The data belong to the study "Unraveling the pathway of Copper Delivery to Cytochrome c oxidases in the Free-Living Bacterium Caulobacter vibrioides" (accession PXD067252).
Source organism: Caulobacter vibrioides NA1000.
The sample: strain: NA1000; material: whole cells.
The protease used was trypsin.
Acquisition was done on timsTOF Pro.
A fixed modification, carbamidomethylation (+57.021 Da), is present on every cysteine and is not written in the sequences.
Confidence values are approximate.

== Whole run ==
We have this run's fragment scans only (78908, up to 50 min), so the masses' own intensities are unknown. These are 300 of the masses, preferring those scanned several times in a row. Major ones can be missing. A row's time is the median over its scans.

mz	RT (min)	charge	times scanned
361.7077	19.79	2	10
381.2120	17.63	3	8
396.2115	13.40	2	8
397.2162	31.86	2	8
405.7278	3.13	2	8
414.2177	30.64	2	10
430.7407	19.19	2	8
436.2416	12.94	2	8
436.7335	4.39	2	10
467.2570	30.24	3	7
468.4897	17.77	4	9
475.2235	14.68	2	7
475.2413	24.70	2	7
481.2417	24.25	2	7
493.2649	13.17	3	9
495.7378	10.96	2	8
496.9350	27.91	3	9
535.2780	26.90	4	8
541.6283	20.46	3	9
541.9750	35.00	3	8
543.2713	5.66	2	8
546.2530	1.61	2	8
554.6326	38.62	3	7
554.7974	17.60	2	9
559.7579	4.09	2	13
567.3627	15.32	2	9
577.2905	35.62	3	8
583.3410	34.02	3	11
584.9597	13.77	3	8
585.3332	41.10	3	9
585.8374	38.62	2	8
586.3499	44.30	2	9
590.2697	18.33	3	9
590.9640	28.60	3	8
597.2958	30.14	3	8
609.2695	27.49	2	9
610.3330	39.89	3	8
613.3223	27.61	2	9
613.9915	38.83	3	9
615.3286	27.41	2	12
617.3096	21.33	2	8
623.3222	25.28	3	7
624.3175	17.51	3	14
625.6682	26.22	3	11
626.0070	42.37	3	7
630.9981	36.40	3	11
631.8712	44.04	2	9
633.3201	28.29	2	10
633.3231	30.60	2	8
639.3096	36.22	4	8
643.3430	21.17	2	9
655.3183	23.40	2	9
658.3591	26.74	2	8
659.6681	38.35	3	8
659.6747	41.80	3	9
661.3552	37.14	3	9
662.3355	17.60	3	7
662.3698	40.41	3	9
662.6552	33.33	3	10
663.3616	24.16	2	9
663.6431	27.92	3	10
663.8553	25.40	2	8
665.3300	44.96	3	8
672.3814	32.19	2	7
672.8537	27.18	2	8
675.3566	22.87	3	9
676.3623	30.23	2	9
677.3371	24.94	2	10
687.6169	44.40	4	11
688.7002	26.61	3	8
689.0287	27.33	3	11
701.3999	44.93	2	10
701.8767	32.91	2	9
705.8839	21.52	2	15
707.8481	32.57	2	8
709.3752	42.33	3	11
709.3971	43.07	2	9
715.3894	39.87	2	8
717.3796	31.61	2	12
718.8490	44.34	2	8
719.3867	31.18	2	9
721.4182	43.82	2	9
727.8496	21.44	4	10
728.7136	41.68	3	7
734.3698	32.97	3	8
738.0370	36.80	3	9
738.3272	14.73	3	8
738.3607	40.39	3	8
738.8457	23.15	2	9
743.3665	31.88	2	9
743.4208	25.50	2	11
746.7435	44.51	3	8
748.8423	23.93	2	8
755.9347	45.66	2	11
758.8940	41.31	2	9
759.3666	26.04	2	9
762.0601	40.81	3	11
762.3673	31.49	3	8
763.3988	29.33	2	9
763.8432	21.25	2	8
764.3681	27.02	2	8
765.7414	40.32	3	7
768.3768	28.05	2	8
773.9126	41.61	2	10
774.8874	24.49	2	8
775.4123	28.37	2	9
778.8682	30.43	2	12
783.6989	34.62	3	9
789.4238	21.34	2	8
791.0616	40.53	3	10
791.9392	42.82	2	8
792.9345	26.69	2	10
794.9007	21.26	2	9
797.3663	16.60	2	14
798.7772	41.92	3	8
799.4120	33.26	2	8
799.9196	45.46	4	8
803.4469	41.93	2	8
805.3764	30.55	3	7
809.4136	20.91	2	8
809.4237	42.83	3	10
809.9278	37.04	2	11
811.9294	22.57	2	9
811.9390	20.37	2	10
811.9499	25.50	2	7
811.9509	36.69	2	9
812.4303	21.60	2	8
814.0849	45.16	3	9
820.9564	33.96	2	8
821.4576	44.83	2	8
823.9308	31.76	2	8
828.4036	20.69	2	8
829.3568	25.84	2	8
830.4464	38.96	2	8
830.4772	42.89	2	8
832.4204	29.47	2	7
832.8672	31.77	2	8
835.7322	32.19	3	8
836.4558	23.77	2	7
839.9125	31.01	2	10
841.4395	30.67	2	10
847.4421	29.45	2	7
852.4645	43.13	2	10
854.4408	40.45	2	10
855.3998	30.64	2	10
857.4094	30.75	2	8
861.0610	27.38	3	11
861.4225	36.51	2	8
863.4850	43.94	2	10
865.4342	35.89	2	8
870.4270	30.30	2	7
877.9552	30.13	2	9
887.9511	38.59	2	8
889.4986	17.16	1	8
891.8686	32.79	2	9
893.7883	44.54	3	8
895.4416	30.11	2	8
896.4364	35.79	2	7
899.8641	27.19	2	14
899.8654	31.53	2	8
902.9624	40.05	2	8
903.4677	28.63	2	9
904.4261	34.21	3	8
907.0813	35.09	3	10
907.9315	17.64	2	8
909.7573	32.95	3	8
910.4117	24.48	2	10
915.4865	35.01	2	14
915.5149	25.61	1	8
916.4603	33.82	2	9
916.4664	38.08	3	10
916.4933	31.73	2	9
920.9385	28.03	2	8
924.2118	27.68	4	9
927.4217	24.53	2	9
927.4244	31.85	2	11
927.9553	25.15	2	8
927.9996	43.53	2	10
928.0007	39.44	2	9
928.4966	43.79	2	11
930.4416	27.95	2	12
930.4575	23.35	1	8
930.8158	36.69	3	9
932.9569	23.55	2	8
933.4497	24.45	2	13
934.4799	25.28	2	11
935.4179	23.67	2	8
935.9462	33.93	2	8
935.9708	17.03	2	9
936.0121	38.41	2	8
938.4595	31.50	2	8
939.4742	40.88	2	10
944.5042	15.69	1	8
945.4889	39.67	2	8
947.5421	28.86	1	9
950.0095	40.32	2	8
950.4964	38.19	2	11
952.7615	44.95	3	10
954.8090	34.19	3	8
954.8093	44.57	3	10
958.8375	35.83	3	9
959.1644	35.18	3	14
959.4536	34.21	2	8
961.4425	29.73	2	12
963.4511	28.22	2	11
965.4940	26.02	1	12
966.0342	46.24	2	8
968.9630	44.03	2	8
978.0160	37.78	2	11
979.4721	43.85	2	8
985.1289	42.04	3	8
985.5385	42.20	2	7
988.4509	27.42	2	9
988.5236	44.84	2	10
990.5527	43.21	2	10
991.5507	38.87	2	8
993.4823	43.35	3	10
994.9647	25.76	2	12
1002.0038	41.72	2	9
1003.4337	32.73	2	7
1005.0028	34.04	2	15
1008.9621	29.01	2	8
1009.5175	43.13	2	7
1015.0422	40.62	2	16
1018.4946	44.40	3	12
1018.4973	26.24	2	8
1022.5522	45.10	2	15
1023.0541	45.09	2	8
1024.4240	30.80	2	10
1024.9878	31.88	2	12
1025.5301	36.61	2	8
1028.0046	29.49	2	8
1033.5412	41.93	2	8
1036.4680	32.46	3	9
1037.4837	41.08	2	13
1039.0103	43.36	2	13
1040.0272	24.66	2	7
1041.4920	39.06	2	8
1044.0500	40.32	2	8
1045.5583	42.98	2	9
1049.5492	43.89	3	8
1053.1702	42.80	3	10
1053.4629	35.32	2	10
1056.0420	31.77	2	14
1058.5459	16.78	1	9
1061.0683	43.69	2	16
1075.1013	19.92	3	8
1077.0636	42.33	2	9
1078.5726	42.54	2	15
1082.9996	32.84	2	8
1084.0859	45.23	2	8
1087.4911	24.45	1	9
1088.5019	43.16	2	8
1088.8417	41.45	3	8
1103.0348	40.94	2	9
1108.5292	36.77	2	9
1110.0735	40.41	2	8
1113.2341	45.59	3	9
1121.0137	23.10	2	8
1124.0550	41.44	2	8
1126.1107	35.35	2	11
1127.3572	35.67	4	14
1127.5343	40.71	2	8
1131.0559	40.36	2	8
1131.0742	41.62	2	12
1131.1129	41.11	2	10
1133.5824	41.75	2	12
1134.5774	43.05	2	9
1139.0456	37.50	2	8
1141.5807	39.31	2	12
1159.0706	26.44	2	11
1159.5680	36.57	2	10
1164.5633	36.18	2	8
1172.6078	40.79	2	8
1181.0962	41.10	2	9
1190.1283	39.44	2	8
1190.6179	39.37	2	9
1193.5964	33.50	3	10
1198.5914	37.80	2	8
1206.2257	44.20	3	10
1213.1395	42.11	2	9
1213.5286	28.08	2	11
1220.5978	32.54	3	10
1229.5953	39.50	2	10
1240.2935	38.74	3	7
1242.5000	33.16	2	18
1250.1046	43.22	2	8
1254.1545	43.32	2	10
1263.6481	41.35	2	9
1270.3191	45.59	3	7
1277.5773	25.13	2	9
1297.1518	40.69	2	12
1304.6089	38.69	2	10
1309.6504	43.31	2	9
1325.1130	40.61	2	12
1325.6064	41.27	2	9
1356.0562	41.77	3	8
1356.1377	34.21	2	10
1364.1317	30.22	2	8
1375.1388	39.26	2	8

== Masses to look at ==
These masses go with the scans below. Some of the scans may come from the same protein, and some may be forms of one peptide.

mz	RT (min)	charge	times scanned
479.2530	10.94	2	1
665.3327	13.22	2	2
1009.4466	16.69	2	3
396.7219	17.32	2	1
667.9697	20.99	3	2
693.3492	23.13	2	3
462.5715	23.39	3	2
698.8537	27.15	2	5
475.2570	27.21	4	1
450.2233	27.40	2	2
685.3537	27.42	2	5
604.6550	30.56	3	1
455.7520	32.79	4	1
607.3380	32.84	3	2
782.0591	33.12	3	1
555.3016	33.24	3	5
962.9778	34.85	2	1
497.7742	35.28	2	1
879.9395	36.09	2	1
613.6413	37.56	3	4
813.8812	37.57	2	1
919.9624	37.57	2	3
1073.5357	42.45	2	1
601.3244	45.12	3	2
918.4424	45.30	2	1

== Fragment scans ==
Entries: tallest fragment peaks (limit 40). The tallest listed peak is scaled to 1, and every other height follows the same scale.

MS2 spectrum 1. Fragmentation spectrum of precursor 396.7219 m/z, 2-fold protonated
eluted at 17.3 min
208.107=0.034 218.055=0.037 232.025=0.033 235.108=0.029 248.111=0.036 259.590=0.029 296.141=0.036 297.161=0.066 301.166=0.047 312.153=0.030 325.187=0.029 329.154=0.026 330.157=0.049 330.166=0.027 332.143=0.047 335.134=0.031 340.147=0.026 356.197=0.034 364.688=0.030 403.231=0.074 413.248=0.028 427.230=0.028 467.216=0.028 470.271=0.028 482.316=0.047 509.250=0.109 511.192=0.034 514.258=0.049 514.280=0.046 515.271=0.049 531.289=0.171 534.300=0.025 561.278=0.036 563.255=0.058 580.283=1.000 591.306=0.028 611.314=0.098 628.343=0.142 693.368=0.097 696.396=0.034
Match: VIAYNGR - fairly confident
Fragment ions: 509.250 = y4, 580.283 = y5, 693.368 = y6, 329.154 = y3-NH3, 563.255 = y5-NH3, 235.108 = int. AY, 335.134 = int. YNG

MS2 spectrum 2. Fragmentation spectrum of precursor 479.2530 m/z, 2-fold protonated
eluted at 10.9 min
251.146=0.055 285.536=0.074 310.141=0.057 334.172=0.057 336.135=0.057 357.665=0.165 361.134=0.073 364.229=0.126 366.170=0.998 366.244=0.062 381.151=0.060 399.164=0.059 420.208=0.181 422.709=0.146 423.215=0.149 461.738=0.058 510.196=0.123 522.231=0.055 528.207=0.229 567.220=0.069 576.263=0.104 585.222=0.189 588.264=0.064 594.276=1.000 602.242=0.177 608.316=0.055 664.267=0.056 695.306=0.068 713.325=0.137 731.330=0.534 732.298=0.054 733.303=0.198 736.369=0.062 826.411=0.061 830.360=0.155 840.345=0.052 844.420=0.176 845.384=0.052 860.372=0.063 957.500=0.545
Match: LLHSSSEGK - confident
Fragment ions: 420.208 = y4, 594.276 = y6, 731.330 = y7, 366.170 = y7²⁺, 844.420 = y8, 422.709 = y8²⁺, 364.229 = b3, 576.263 = y6-H2O, 713.325 = y7-H2O, 826.411 = y8-H2O, 736.369 = b7-H2O, 957.500 = precursor, 361.134 = int. SSEG, 399.164 = int. HSSS, 423.215 = y8²⁺ isotope

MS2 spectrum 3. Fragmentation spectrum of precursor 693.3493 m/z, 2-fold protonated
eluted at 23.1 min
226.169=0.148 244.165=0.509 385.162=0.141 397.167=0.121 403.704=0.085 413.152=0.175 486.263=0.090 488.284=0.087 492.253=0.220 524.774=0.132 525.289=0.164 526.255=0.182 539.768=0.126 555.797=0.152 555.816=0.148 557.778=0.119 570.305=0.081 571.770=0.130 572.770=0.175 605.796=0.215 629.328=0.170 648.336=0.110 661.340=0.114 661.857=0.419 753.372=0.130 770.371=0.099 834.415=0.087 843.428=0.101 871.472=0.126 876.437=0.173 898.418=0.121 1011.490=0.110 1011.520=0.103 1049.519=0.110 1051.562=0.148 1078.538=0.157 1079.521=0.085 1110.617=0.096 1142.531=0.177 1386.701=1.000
Match: GAM[+15.9949]HLKDELMPK - fairly confident
Fragment ions: 244.165 = y2, 488.284 = y4, 1110.617 = y9, 555.797 = y9²⁺, 629.328 = y10²⁺, 898.418 = b8, 1011.490 = b9, 1142.531 = b10, 571.770 = b10²⁺, 843.428 = y7-NH3, 834.415 = b8-CH4SO, 1078.538 = b10-CH4SO

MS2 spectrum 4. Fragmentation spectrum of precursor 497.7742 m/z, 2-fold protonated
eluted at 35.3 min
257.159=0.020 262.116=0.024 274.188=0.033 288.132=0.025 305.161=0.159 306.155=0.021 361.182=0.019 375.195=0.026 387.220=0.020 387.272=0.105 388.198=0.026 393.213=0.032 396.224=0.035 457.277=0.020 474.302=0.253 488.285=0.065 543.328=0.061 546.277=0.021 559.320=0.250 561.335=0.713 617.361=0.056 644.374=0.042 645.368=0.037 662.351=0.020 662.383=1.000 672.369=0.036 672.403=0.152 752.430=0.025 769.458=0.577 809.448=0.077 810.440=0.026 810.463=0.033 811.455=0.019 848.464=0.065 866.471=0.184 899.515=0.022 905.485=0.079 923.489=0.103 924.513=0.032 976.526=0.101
Match: unknown

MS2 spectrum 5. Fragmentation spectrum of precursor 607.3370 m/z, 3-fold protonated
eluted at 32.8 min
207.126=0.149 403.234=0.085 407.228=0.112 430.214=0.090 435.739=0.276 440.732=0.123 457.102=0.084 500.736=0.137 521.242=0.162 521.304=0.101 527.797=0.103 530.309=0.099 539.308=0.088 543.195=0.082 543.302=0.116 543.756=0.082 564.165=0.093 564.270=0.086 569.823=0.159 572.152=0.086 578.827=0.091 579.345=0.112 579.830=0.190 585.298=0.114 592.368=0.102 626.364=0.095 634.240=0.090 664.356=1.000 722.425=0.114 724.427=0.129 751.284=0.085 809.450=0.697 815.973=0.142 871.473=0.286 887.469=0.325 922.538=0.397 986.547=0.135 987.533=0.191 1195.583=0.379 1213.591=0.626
Match: RAHAIDPHISIATVYR - fairly confident
Fragment ions: 722.425 = y6, 809.450 = y7, 922.538 = y8, 530.309 = y9²⁺, 578.827 = y10²⁺, 664.356 = b6, 521.304 = y9-H2O²⁺, 569.823 = y10-H2O²⁺, 440.732 = b8-H2O²⁺

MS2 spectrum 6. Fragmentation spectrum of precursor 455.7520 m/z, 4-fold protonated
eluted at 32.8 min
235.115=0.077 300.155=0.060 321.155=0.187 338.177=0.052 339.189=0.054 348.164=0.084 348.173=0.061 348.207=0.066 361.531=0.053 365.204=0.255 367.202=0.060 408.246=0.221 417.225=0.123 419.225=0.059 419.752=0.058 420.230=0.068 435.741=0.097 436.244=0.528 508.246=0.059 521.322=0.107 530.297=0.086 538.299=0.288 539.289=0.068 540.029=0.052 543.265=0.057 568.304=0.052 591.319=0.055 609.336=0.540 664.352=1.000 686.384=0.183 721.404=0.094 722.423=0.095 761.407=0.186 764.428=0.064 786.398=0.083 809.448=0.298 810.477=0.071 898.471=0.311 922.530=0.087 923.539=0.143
Same neutral mass as scan 5, in a different charge state and at about the same time. Recurring here: that scan's b6, y6, y7, y8 and y9²⁺.
Match: RAHAIDPHISIATVYR - confident
Fragment ions: 338.177 = y2, 538.299 = y4, 609.336 = y5, 722.423 = y6, 809.448 = y7, 922.530 = y8, 530.297 = y9²⁺, 365.204 = b3, 436.244 = b4, 664.352 = b6, 761.407 = b7, 898.471 = b8, 300.155 = b8³⁺, 321.155 = y2-NH3, 420.230 = y3-NH3, 591.319 = y5-H2O, 348.173 = b3-NH3, 408.246 = a4

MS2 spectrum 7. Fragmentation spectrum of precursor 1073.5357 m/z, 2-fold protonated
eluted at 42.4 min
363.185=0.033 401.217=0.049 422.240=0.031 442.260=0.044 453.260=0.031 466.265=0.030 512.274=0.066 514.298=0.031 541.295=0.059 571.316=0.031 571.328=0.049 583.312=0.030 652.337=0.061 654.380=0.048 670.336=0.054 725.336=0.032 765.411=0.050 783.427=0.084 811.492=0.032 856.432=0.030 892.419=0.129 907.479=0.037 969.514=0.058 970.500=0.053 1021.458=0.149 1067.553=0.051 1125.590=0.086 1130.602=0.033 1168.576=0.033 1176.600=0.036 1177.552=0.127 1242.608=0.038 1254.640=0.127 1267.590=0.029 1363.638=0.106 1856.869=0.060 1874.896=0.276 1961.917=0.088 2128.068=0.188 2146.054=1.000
Match: ALSPATEIWGVEPAGFDETR - fairly confident
Fragment ions: 892.419 = y8, 1021.458 = y9, 1177.552 = y11, 1363.638 = y12, 1874.896 = y17, 1961.917 = y18, 541.295 = b6, 670.336 = b7, 783.427 = b8, 969.514 = b9, 1125.590 = b11, 1254.640 = b12, 1856.869 = y17-H2O, 422.240 = b5-H2O, 652.337 = b7-H2O, 765.411 = b8-H2O, 2146.054 = precursor, 512.274 = int. PATEI

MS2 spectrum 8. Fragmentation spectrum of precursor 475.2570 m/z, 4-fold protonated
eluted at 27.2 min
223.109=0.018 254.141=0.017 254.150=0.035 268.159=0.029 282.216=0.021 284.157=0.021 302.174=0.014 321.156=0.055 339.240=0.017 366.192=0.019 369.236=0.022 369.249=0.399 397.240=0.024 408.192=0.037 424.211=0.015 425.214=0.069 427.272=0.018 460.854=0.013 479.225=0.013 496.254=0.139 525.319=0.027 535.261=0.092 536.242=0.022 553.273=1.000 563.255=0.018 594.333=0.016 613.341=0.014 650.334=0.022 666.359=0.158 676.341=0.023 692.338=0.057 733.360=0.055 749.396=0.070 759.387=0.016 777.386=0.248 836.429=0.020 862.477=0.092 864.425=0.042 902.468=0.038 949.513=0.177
Match: no confident match

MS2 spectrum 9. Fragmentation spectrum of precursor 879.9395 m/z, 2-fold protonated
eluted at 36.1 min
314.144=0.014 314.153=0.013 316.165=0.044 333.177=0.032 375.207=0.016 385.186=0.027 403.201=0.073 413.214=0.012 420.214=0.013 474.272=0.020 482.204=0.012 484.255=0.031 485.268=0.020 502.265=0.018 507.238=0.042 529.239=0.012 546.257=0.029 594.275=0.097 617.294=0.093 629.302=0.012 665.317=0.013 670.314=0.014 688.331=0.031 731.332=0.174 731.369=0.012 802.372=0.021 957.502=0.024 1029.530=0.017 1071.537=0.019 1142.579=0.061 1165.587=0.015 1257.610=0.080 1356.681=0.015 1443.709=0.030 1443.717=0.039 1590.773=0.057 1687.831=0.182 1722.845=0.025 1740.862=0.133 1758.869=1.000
Against scan 2, this peptide measures about 801.37 Da heavier. Recurring here: that scan's y4, y6 and y7. Shifted by that mass: scan 2's b3 to 1165.587 (b11 here).
Match: APFSVDANLLHSSSEGK - confident
Fragment ions: 333.177 = y3, 420.214 = y4, 507.238 = y5, 594.275 = y6, 731.332 = y7, 957.502 = y9, 1071.537 = y10, 1142.579 = y11, 1257.610 = y12, 629.302 = y12²⁺, 1356.681 = y13, 1443.709 = y14, 1590.773 = y15, 1687.831 = y16, 316.165 = b3, 403.201 = b4, 502.265 = b5, 617.294 = b6, 688.331 = b7, 802.372 = b8, 1165.587 = b11, 385.186 = b4-H2O, 484.255 = b5-H2O, 670.314 = b7-H2O, 474.272 = a5, 1758.869 = precursor, 546.257 = int. PFSVD

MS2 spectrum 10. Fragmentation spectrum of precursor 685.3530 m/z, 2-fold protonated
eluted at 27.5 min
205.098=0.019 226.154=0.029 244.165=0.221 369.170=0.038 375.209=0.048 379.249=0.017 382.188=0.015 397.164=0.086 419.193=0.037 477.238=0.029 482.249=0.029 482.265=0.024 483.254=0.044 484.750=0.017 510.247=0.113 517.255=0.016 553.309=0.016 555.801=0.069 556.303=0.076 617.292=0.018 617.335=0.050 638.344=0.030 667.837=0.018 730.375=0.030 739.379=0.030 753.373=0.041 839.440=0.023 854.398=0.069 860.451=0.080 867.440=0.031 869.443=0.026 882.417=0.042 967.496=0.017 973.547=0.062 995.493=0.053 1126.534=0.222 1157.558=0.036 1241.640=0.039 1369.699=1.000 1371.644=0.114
Compared with scan 3, this peptide measures about 15.99 Da lighter. Recurring here: that scan's y2 and y9²⁺. Moved by the same mass: scan 3's b8 to 882.417, b9 to 995.493, b10 to 1126.534.
Match: GAMHLKDELMPK - confident
Fragment ions: 244.165 = y2, 375.209 = y3, 617.335 = y5, 860.451 = y7, 973.547 = y8, 555.801 = y9²⁺, 1241.640 = y10, 397.164 = b4, 510.247 = b5, 638.344 = b6, 753.373 = b7, 882.417 = b8, 995.493 = b9, 1126.534 = b10, 226.154 = y2-H2O, 369.170 = a4, 967.496 = a9, 1369.699 = precursor, 382.188 = int. MHL, 556.303 = y9²⁺ isotope

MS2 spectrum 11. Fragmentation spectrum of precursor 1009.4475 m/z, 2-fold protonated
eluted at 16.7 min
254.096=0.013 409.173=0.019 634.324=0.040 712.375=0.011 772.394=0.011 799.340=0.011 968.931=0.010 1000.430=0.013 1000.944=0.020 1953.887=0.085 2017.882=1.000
Match: YEQSPDHHHDHLIDM[+15.9949]K - tentative
Fragment ions: 409.173 = y3, 772.394 = y6, 1000.430 = precursor-H2O²⁺, 1000.944 = precursor-NH3²⁺, 2017.882 = precursor

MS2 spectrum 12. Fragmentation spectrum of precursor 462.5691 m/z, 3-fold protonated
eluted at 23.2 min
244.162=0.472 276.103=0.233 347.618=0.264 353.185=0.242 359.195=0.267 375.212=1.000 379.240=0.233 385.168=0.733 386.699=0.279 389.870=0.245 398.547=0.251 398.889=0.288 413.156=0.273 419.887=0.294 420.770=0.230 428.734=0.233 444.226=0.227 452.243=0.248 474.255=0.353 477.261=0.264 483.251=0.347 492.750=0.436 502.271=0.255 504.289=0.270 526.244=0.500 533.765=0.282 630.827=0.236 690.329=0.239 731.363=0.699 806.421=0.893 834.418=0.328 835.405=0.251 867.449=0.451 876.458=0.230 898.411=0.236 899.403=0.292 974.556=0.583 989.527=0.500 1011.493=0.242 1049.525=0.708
The same neutral mass as scan 3, in a different charge state and at about the same time. Shared peaks include scan 3's b8, b9 and y2.
Match: GAM[+15.9949]HLKDELMPK - fairly confident
Fragment ions: 244.162 = y2, 375.212 = y3, 276.103 = b3, 413.156 = b4, 526.244 = b5, 898.411 = b8, 1011.493 = b9, 385.168 = a4

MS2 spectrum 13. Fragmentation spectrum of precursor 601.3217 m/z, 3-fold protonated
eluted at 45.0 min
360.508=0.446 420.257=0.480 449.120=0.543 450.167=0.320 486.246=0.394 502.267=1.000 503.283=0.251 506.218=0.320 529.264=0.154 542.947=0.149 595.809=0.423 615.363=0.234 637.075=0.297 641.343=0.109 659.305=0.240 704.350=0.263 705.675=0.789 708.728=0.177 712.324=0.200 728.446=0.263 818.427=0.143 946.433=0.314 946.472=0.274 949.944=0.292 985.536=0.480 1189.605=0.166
Match: GREM[+15.9949]TILEQLLGNVGR - fairly confident
Fragment ions: 502.267 = y5, 615.363 = y6, 728.446 = y7, 985.536 = y9, 704.350 = b6, 946.472 = b8, 529.264 = b9-NH3²⁺

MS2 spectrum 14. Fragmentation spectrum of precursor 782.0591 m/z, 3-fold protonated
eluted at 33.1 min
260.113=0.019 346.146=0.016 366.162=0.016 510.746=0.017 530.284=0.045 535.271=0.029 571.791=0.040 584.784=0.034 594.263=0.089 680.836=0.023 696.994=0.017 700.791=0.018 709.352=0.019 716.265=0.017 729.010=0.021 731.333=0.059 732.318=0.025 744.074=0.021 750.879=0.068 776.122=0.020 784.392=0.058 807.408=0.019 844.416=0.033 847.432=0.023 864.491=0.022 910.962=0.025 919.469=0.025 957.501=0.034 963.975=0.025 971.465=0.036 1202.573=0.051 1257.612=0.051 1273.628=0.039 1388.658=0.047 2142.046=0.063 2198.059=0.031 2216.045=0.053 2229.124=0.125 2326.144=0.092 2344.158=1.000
Against scan 9, this peptide measures about 585.29 Da heavier. Recurring here: that scan's y6, y7, y9 and y12. Moved by the same mass: scan 9's b6 to 1202.573 (b11 here), b7 to 1273.628 (b12 here).
Match: DKRGEAPFSVDANLLHSSSEGK - fairly confident
Fragment ions: 594.263 = y6, 731.333 = y7, 844.416 = y8, 957.501 = y9, 571.791 = y11²⁺, 1257.612 = y12, 2229.124 = y21, 1202.573 = b11, 1273.628 = b12, 750.879 = b14²⁺, 807.408 = b15²⁺, 919.469 = b17²⁺, 2198.059 = b21, 963.975 = y19-H2O²⁺, 971.465 = b9-NH3, 535.271 = b10-H2O²⁺, 910.962 = b17-NH3²⁺, 2344.158 = precursor

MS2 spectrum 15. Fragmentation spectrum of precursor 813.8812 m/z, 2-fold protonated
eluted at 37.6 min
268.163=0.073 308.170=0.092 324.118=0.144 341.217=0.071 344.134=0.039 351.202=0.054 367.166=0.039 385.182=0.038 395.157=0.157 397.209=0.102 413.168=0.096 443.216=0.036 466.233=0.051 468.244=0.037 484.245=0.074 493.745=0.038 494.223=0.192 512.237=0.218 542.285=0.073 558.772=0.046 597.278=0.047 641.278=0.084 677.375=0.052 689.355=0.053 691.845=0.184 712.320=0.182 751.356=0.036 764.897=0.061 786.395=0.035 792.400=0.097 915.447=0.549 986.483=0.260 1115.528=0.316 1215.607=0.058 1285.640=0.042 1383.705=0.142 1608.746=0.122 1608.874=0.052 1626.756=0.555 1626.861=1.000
Match: EDPAVEAPEFVHMR - confident
Fragment ions: 443.216 = y3, 542.285 = y4, 689.355 = y5, 915.447 = y7, 986.483 = y8, 493.745 = y8²⁺, 1115.528 = y9, 1285.640 = y11, 691.845 = y12²⁺, 413.168 = b4, 512.237 = b5, 641.278 = b6, 712.320 = b7, 324.118 = b3-H2O, 395.157 = b4-H2O, 494.223 = b5-H2O, 1626.756 = precursor, 268.163 = int. PAV, 397.209 = int. PAVE, 468.244 = int. PAVEA

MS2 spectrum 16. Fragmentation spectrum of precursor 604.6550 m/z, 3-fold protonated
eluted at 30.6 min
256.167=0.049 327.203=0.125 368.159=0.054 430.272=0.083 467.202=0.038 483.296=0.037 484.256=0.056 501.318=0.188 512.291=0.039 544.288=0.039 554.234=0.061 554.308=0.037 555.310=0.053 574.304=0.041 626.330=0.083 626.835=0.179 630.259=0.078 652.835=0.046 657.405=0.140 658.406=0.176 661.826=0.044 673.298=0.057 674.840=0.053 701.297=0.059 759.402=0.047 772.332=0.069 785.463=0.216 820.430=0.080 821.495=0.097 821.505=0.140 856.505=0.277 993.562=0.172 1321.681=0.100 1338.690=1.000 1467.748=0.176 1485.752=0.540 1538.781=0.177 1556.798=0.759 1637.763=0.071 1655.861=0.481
Match: GVVAFSSGNHAQGVALAAR - confident
Fragment ions: 430.272 = y4, 501.318 = y5, 657.405 = y7, 785.463 = y8, 856.505 = y9, 993.562 = y10, 554.308 = y11²⁺, 626.330 = y13²⁺, 1338.690 = y14, 1485.752 = y15, 1556.798 = y16, 1655.861 = y17, 256.167 = b3, 327.203 = b4, 574.304 = y12-NH3²⁺, 1321.681 = y14-NH3, 1467.748 = y15-H2O, 1538.781 = y16-H2O

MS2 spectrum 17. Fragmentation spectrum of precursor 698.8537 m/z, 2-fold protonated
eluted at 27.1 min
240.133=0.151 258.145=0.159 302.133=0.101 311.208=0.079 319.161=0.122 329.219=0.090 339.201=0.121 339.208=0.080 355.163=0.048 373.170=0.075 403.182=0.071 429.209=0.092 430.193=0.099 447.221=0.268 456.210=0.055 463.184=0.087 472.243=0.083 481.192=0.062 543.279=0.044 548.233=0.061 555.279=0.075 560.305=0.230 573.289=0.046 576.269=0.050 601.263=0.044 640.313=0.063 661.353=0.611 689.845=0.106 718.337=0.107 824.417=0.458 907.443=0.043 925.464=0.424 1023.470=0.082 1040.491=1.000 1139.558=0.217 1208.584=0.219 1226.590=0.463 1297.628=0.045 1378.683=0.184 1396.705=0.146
Match: VASVDTYTLQDGK - confident
Fragment ions: 319.161 = y3, 447.221 = y4, 560.305 = y5, 661.353 = y6, 824.417 = y7, 925.464 = y8, 1040.491 = y9, 1139.558 = y10, 1226.590 = y11, 1297.628 = y12, 258.145 = b3, 472.243 = b5, 573.289 = b6, 302.133 = y3-NH3, 429.209 = y4-H2O, 430.193 = y4-NH3, 543.279 = y5-NH3, 1023.470 = y9-NH3, 1208.584 = y11-H2O, 640.313 = y12-H2O²⁺, 240.133 = b3-H2O, 339.201 = b4-H2O, 555.279 = b6-H2O, 718.337 = b7-H2O, 689.845 = precursor-H2O²⁺, 1396.705 = precursor, 373.170 = int. ASVD, 403.182 = int. SVDT, 481.192 = int. DTYT

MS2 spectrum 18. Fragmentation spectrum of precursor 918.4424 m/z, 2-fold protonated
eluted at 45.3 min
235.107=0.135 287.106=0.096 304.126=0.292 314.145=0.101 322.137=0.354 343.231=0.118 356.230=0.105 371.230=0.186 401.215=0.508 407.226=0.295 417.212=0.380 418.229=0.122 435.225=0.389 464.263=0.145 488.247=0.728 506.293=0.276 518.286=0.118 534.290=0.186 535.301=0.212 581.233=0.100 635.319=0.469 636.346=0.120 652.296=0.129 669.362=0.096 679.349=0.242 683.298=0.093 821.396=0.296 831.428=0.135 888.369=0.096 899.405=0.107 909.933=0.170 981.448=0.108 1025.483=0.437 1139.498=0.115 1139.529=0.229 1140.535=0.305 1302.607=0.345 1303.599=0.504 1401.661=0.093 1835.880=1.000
Match: YASLVYNGFWFSPER - confident
Fragment ions: 401.215 = y3, 488.247 = y4, 635.319 = y5, 821.396 = y6, 1025.483 = y8, 1139.529 = y9, 1401.661 = y11, 235.107 = b2, 322.137 = b3, 435.225 = b4, 534.290 = b5, 304.126 = b3-H2O, 417.212 = b4-H2O, 679.349 = b6-H2O, 909.933 = precursor-NH3²⁺, 1835.880 = precursor, 371.230 = int. ASLV, 1140.535 = y9 isotope

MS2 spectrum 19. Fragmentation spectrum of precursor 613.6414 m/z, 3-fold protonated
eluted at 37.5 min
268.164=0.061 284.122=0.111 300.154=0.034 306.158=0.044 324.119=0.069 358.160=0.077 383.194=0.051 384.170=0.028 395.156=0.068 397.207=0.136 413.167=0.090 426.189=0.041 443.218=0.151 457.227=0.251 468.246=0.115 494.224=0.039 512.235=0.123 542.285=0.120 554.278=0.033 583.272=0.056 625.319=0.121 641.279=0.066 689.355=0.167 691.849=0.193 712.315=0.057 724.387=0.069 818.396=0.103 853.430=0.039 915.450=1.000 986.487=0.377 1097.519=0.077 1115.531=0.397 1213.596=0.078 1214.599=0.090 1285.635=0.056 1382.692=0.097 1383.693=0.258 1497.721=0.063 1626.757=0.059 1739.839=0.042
Against scan 15, this peptide measures about 212.15 Da heavier. Shared peaks include scan 15's y3, y4, y5, y7, y8, y9, y11 and y12²⁺. Moved by the same mass: that scan's b4 to 625.319 (b6 here), b5 to 724.387 (b7 here), b6 to 853.430 (b8 here).
Match: VLEDPAVEAPEFVHMR - confident
Fragment ions: 306.158 = y2, 443.218 = y3, 542.285 = y4, 689.355 = y5, 818.396 = y6, 915.450 = y7, 986.487 = y8, 1115.531 = y9, 1214.599 = y10, 1285.635 = y11, 1382.692 = y12, 691.849 = y12²⁺, 1497.721 = y13, 1626.757 = y14, 1739.839 = y15, 457.227 = b4, 554.278 = b5, 625.319 = b6, 724.387 = b7, 853.430 = b8, 426.189 = y3-NH3, 1097.519 = y9-H2O, 268.164 = int. PAV, 284.122 = int. DPA, 300.154 = int. AVE, 358.160 = int. LED, 383.194 = int. DPAV, 397.207 = int. PAVE, 413.167 = int. EDPA, 468.246 = int. PAVEA

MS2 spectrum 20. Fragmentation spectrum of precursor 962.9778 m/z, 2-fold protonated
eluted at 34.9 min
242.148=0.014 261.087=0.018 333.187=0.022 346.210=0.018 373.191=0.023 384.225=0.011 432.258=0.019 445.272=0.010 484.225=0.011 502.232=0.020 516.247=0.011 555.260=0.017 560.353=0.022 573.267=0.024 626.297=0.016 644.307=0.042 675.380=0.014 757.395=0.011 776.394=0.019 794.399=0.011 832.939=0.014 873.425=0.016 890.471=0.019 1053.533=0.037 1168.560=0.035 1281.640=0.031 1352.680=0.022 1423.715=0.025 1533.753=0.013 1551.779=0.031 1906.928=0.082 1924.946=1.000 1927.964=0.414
Match: EMLQAAIDYSQDKVTGR - confident
Fragment ions: 333.187 = y3, 432.258 = y4, 560.353 = y5, 675.380 = y6, 890.471 = y8, 1053.533 = y9, 1168.560 = y10, 1281.640 = y11, 1352.680 = y12, 1423.715 = y13, 1551.779 = y14, 776.394 = y14²⁺, 832.939 = y15²⁺, 261.087 = b2, 502.232 = b4, 573.267 = b5, 644.307 = b6, 757.395 = b7, 1533.753 = y14-H2O, 484.225 = b4-H2O, 555.260 = b5-H2O, 626.297 = b6-H2O, 1924.946 = precursor, 373.191 = int. MLQ, 384.225 = int. LQAA

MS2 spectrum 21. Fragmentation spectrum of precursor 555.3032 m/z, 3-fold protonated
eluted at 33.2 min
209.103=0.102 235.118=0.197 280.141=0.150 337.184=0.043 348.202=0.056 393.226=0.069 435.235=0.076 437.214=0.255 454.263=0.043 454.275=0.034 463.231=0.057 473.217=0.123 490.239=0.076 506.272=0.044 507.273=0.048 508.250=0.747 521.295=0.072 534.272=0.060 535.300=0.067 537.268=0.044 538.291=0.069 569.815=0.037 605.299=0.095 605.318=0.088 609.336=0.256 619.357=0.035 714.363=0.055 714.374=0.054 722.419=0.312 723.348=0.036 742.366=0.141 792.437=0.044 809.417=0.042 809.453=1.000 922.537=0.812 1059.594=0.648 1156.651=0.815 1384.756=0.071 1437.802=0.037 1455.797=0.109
Compared with scan 6, the neutral mass is about 156.09 Da lighter. The peaks in common include scan 6's y4, y5, y6, y7 and y8. Shifted by that mass: scan 6's b6 to 508.250 (b5 here), b8 to 742.366 (b7 here).
Match: AHAIDPHISIATVYR - confident
Fragment ions: 538.291 = y4, 609.336 = y5, 722.419 = y6, 809.453 = y7, 922.537 = y8, 1059.594 = y9, 1156.651 = y10, 1384.756 = y12, 1455.797 = y13, 209.103 = b2, 280.141 = b3, 393.226 = b4, 508.250 = b5, 605.299 = b6, 742.366 = b7, 521.295 = y9-H2O²⁺, 569.815 = y10-H2O²⁺, 1437.802 = y13-H2O, 490.239 = b5-H2O, 605.318 = b12-H2O²⁺, 714.374 = a7, 235.118 = int. PH, 348.202 = int. PHI, 435.235 = int. PHIS, 437.214 = int. HAID, 463.231 = int. IDPH, 619.357 = int. PHISIA

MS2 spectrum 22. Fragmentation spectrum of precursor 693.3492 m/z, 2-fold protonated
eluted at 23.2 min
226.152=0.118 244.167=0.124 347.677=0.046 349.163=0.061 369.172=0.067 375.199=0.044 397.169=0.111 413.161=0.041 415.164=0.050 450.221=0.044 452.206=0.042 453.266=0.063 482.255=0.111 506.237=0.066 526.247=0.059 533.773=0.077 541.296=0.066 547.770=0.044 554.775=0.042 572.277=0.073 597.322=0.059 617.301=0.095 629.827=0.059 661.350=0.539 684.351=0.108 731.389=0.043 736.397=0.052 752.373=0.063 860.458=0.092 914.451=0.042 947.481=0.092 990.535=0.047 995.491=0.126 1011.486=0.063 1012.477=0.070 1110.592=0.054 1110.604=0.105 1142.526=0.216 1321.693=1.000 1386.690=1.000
Same precursor as scan 3 and at about the same time. The peaks in common include that scan's b9, b10 and y2.
Match: GAM[+15.9949]HLKDELMPK - fairly confident
Fragment ions: 244.167 = y2, 375.199 = y3, 860.458 = y7, 1110.592 = y9, 413.161 = b4, 526.247 = b5, 1011.486 = b9, 1142.526 = b10, 349.163 = b4-CH4SO, 661.350 = precursor-CH4SO²⁺, 684.351 = precursor-H2O²⁺

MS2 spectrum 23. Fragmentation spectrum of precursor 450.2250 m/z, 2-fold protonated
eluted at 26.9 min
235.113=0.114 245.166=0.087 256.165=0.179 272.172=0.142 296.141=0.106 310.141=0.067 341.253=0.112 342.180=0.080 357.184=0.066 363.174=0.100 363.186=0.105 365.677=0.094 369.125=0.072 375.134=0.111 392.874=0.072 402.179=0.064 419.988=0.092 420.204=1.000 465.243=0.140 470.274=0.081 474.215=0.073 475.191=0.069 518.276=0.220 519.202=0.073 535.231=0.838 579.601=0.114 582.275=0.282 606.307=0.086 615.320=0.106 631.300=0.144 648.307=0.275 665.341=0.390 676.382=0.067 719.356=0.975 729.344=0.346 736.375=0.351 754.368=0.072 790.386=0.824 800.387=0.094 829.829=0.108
Match: VAFYM[+15.9949]PR - fairly confident
Fragment ions: 272.172 = y2, 582.275 = y4, 729.344 = y5, 800.387 = y6, 402.179 = y3-NH3, 518.276 = y4-CH4SO, 665.341 = y5-CH4SO, 736.375 = y6-CH4SO

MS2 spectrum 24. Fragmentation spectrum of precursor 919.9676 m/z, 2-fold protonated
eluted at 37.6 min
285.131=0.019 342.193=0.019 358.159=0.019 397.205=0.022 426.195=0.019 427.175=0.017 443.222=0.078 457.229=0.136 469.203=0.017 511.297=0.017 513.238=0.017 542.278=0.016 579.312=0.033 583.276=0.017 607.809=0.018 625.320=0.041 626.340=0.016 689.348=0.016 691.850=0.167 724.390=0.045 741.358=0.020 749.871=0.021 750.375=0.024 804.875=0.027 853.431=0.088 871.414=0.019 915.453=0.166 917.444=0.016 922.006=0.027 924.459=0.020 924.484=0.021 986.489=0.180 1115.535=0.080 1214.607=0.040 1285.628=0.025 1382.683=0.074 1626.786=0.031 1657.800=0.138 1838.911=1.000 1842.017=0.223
The same neutral mass as scan 19, at another charge and at about the same time. The peaks in common include scan 19's y7, y8, y9, y10, y11, y12, y12²⁺ and y14.
Match: VLEDPAVEAPEFVHMR - fairly confident
Fragment ions: 443.222 = y3, 542.278 = y4, 689.348 = y5, 915.453 = y7, 986.489 = y8, 1115.535 = y9, 1214.607 = y10, 607.809 = y10²⁺, 1285.628 = y11, 1382.683 = y12, 691.850 = y12²⁺, 1626.786 = y14, 457.229 = b4, 625.320 = b6, 724.390 = b7, 853.431 = b8, 924.459 = b9, 426.195 = y3-NH3, 804.875 = y14-H2O²⁺, 1838.911 = precursor, 358.159 = int. LED

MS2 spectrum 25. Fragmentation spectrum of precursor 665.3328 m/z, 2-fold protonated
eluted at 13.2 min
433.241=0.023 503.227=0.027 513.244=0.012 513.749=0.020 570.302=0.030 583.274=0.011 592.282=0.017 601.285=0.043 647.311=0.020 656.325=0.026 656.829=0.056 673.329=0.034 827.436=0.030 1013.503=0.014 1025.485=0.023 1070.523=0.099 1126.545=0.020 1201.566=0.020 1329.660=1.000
Match: KMGADAVSHGATGK - confident
Fragment ions: 433.241 = y5, 570.302 = y6, 827.436 = y9, 1013.503 = y11, 1070.523 = y12, 1201.566 = y13, 601.285 = y13²⁺, 503.227 = b5, 673.329 = b7, 1025.485 = b11, 513.244 = b11²⁺, 1126.545 = b12, 592.282 = b13²⁺, 583.274 = b13-H2O²⁺, 656.325 = precursor-H2O²⁺, 656.829 = precursor-NH3²⁺, 1329.660 = precursor

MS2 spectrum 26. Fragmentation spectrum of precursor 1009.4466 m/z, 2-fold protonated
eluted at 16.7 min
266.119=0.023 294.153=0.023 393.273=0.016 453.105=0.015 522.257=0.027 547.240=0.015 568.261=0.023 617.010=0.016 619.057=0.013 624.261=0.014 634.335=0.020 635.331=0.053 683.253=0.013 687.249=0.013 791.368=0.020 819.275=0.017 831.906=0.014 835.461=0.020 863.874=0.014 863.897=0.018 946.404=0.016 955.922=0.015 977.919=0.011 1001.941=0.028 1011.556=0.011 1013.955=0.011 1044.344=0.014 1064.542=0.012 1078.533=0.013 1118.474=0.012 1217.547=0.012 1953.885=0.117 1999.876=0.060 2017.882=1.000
Match: YEQSPDHHHDHLIDM[+15.9949]K - tentative
Fragment ions: 294.153 = y2, 522.257 = y4, 635.331 = y5, 2017.882 = precursor

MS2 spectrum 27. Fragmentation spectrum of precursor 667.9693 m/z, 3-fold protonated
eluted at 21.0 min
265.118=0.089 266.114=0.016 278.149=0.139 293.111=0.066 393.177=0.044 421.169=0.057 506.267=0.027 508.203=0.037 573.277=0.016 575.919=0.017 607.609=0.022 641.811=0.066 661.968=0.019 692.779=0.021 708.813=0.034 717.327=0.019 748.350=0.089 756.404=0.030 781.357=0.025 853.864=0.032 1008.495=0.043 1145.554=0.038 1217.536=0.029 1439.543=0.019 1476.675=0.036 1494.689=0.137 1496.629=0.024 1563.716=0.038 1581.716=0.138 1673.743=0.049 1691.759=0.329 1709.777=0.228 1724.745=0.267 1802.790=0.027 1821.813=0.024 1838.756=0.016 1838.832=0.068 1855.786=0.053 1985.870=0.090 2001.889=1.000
Match: YEQSPDHHHDHLIDMK - confident
Fragment ions: 278.149 = y2, 393.177 = y3, 506.267 = y4, 756.404 = y6, 1008.495 = y8, 1145.554 = y9, 573.277 = y9²⁺, 641.811 = y10²⁺, 1494.689 = y12, 1581.716 = y13, 1709.777 = y14, 1838.832 = y15, 293.111 = b2, 421.169 = b3, 508.203 = b4, 1496.629 = b12, 1724.745 = b14, 1855.786 = b15, 1476.675 = y12-H2O, 1563.716 = y13-H2O, 1691.759 = y14-H2O, 1821.813 = y15-NH3, 853.864 = b14-H2O²⁺, 1838.756 = b15-NH3, 265.118 = a2, 661.968 = precursor-H2O³⁺, 2001.889 = precursor

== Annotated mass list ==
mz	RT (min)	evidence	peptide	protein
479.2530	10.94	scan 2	LLHSSSEGK	argG
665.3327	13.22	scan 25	KMGADAVSHGATGK	argG
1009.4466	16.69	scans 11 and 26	YEQSPDHHHDHLIDM[+15.9949]K (uncertain)	fur, if the peptide is right
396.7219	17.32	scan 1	VIAYNGR	bamE
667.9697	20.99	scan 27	YEQSPDHHHDHLIDMK	fur
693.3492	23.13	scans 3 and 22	GAM[+15.9949]HLKDELMPK	argG
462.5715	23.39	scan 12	GAM[+15.9949]HLKDELMPK	argG
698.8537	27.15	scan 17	VASVDTYTLQDGK	bamE
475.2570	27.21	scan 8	unknown	-
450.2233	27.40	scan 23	VAFYM[+15.9949]PR	bamE
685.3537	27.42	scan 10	GAMHLKDELMPK	argG
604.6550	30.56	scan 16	GVVAFSSGNHAQGVALAAR	Threo-3-hydroxyaspartate ammonia-lyase (A0A0H3CCI7)
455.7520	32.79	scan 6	RAHAIDPHISIATVYR	fur
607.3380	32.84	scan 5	RAHAIDPHISIATVYR	fur
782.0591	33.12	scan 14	DKRGEAPFSVDANLLHSSSEGK	argG
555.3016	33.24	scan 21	AHAIDPHISIATVYR	fur
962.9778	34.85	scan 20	EMLQAAIDYSQDKVTGR	argG
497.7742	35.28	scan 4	unknown	-
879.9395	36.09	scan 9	APFSVDANLLHSSSEGK	argG
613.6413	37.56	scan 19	VLEDPAVEAPEFVHMR	argG
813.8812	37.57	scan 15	EDPAVEAPEFVHMR	argG
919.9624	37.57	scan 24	VLEDPAVEAPEFVHMR	argG
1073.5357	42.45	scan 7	ALSPATEIWGVEPAGFDETR	Threo-3-hydroxyaspartate ammonia-lyase (A0A0H3CCI7)
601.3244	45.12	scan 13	GREM[+15.9949]TILEQLLGNVGR	bamE
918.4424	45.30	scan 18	YASLVYNGFWFSPER	argG

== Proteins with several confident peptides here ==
- Scans 1, 13, 17 and 23: 4 peptides of Beta-barrel assembly machine (BAM) protein BamE (bamE, A0A0H3C826). These scans cover residues 78-84, 102-121 and 127-142 of its 160 residues.
- Scans 2, 3, 9, 10, 12, 14, 15, 18, 19, 20, 22, 24 and 25: 9 peptides of Argininosuccinate synthase (argG, B8GXL9). These scans cover residues 113-126, 175-212 and 303-346 of its 408 residues.
- Scans 5, 6, 21 and 27: 3 peptides of Ferric uptake regulation protein (fur, A0A0H3C2M1). These scans cover residues 41-56 and 79-94 of its 135 residues. Scans 11 and 26 may belong here too.
- Scans 7 and 16: 2 peptides of Threo-3-hydroxyaspartate ammonia-lyase (CCNA_03203, A0A0H3CCI7). These scans cover residues 71-89 and 196-215 of its 325 residues.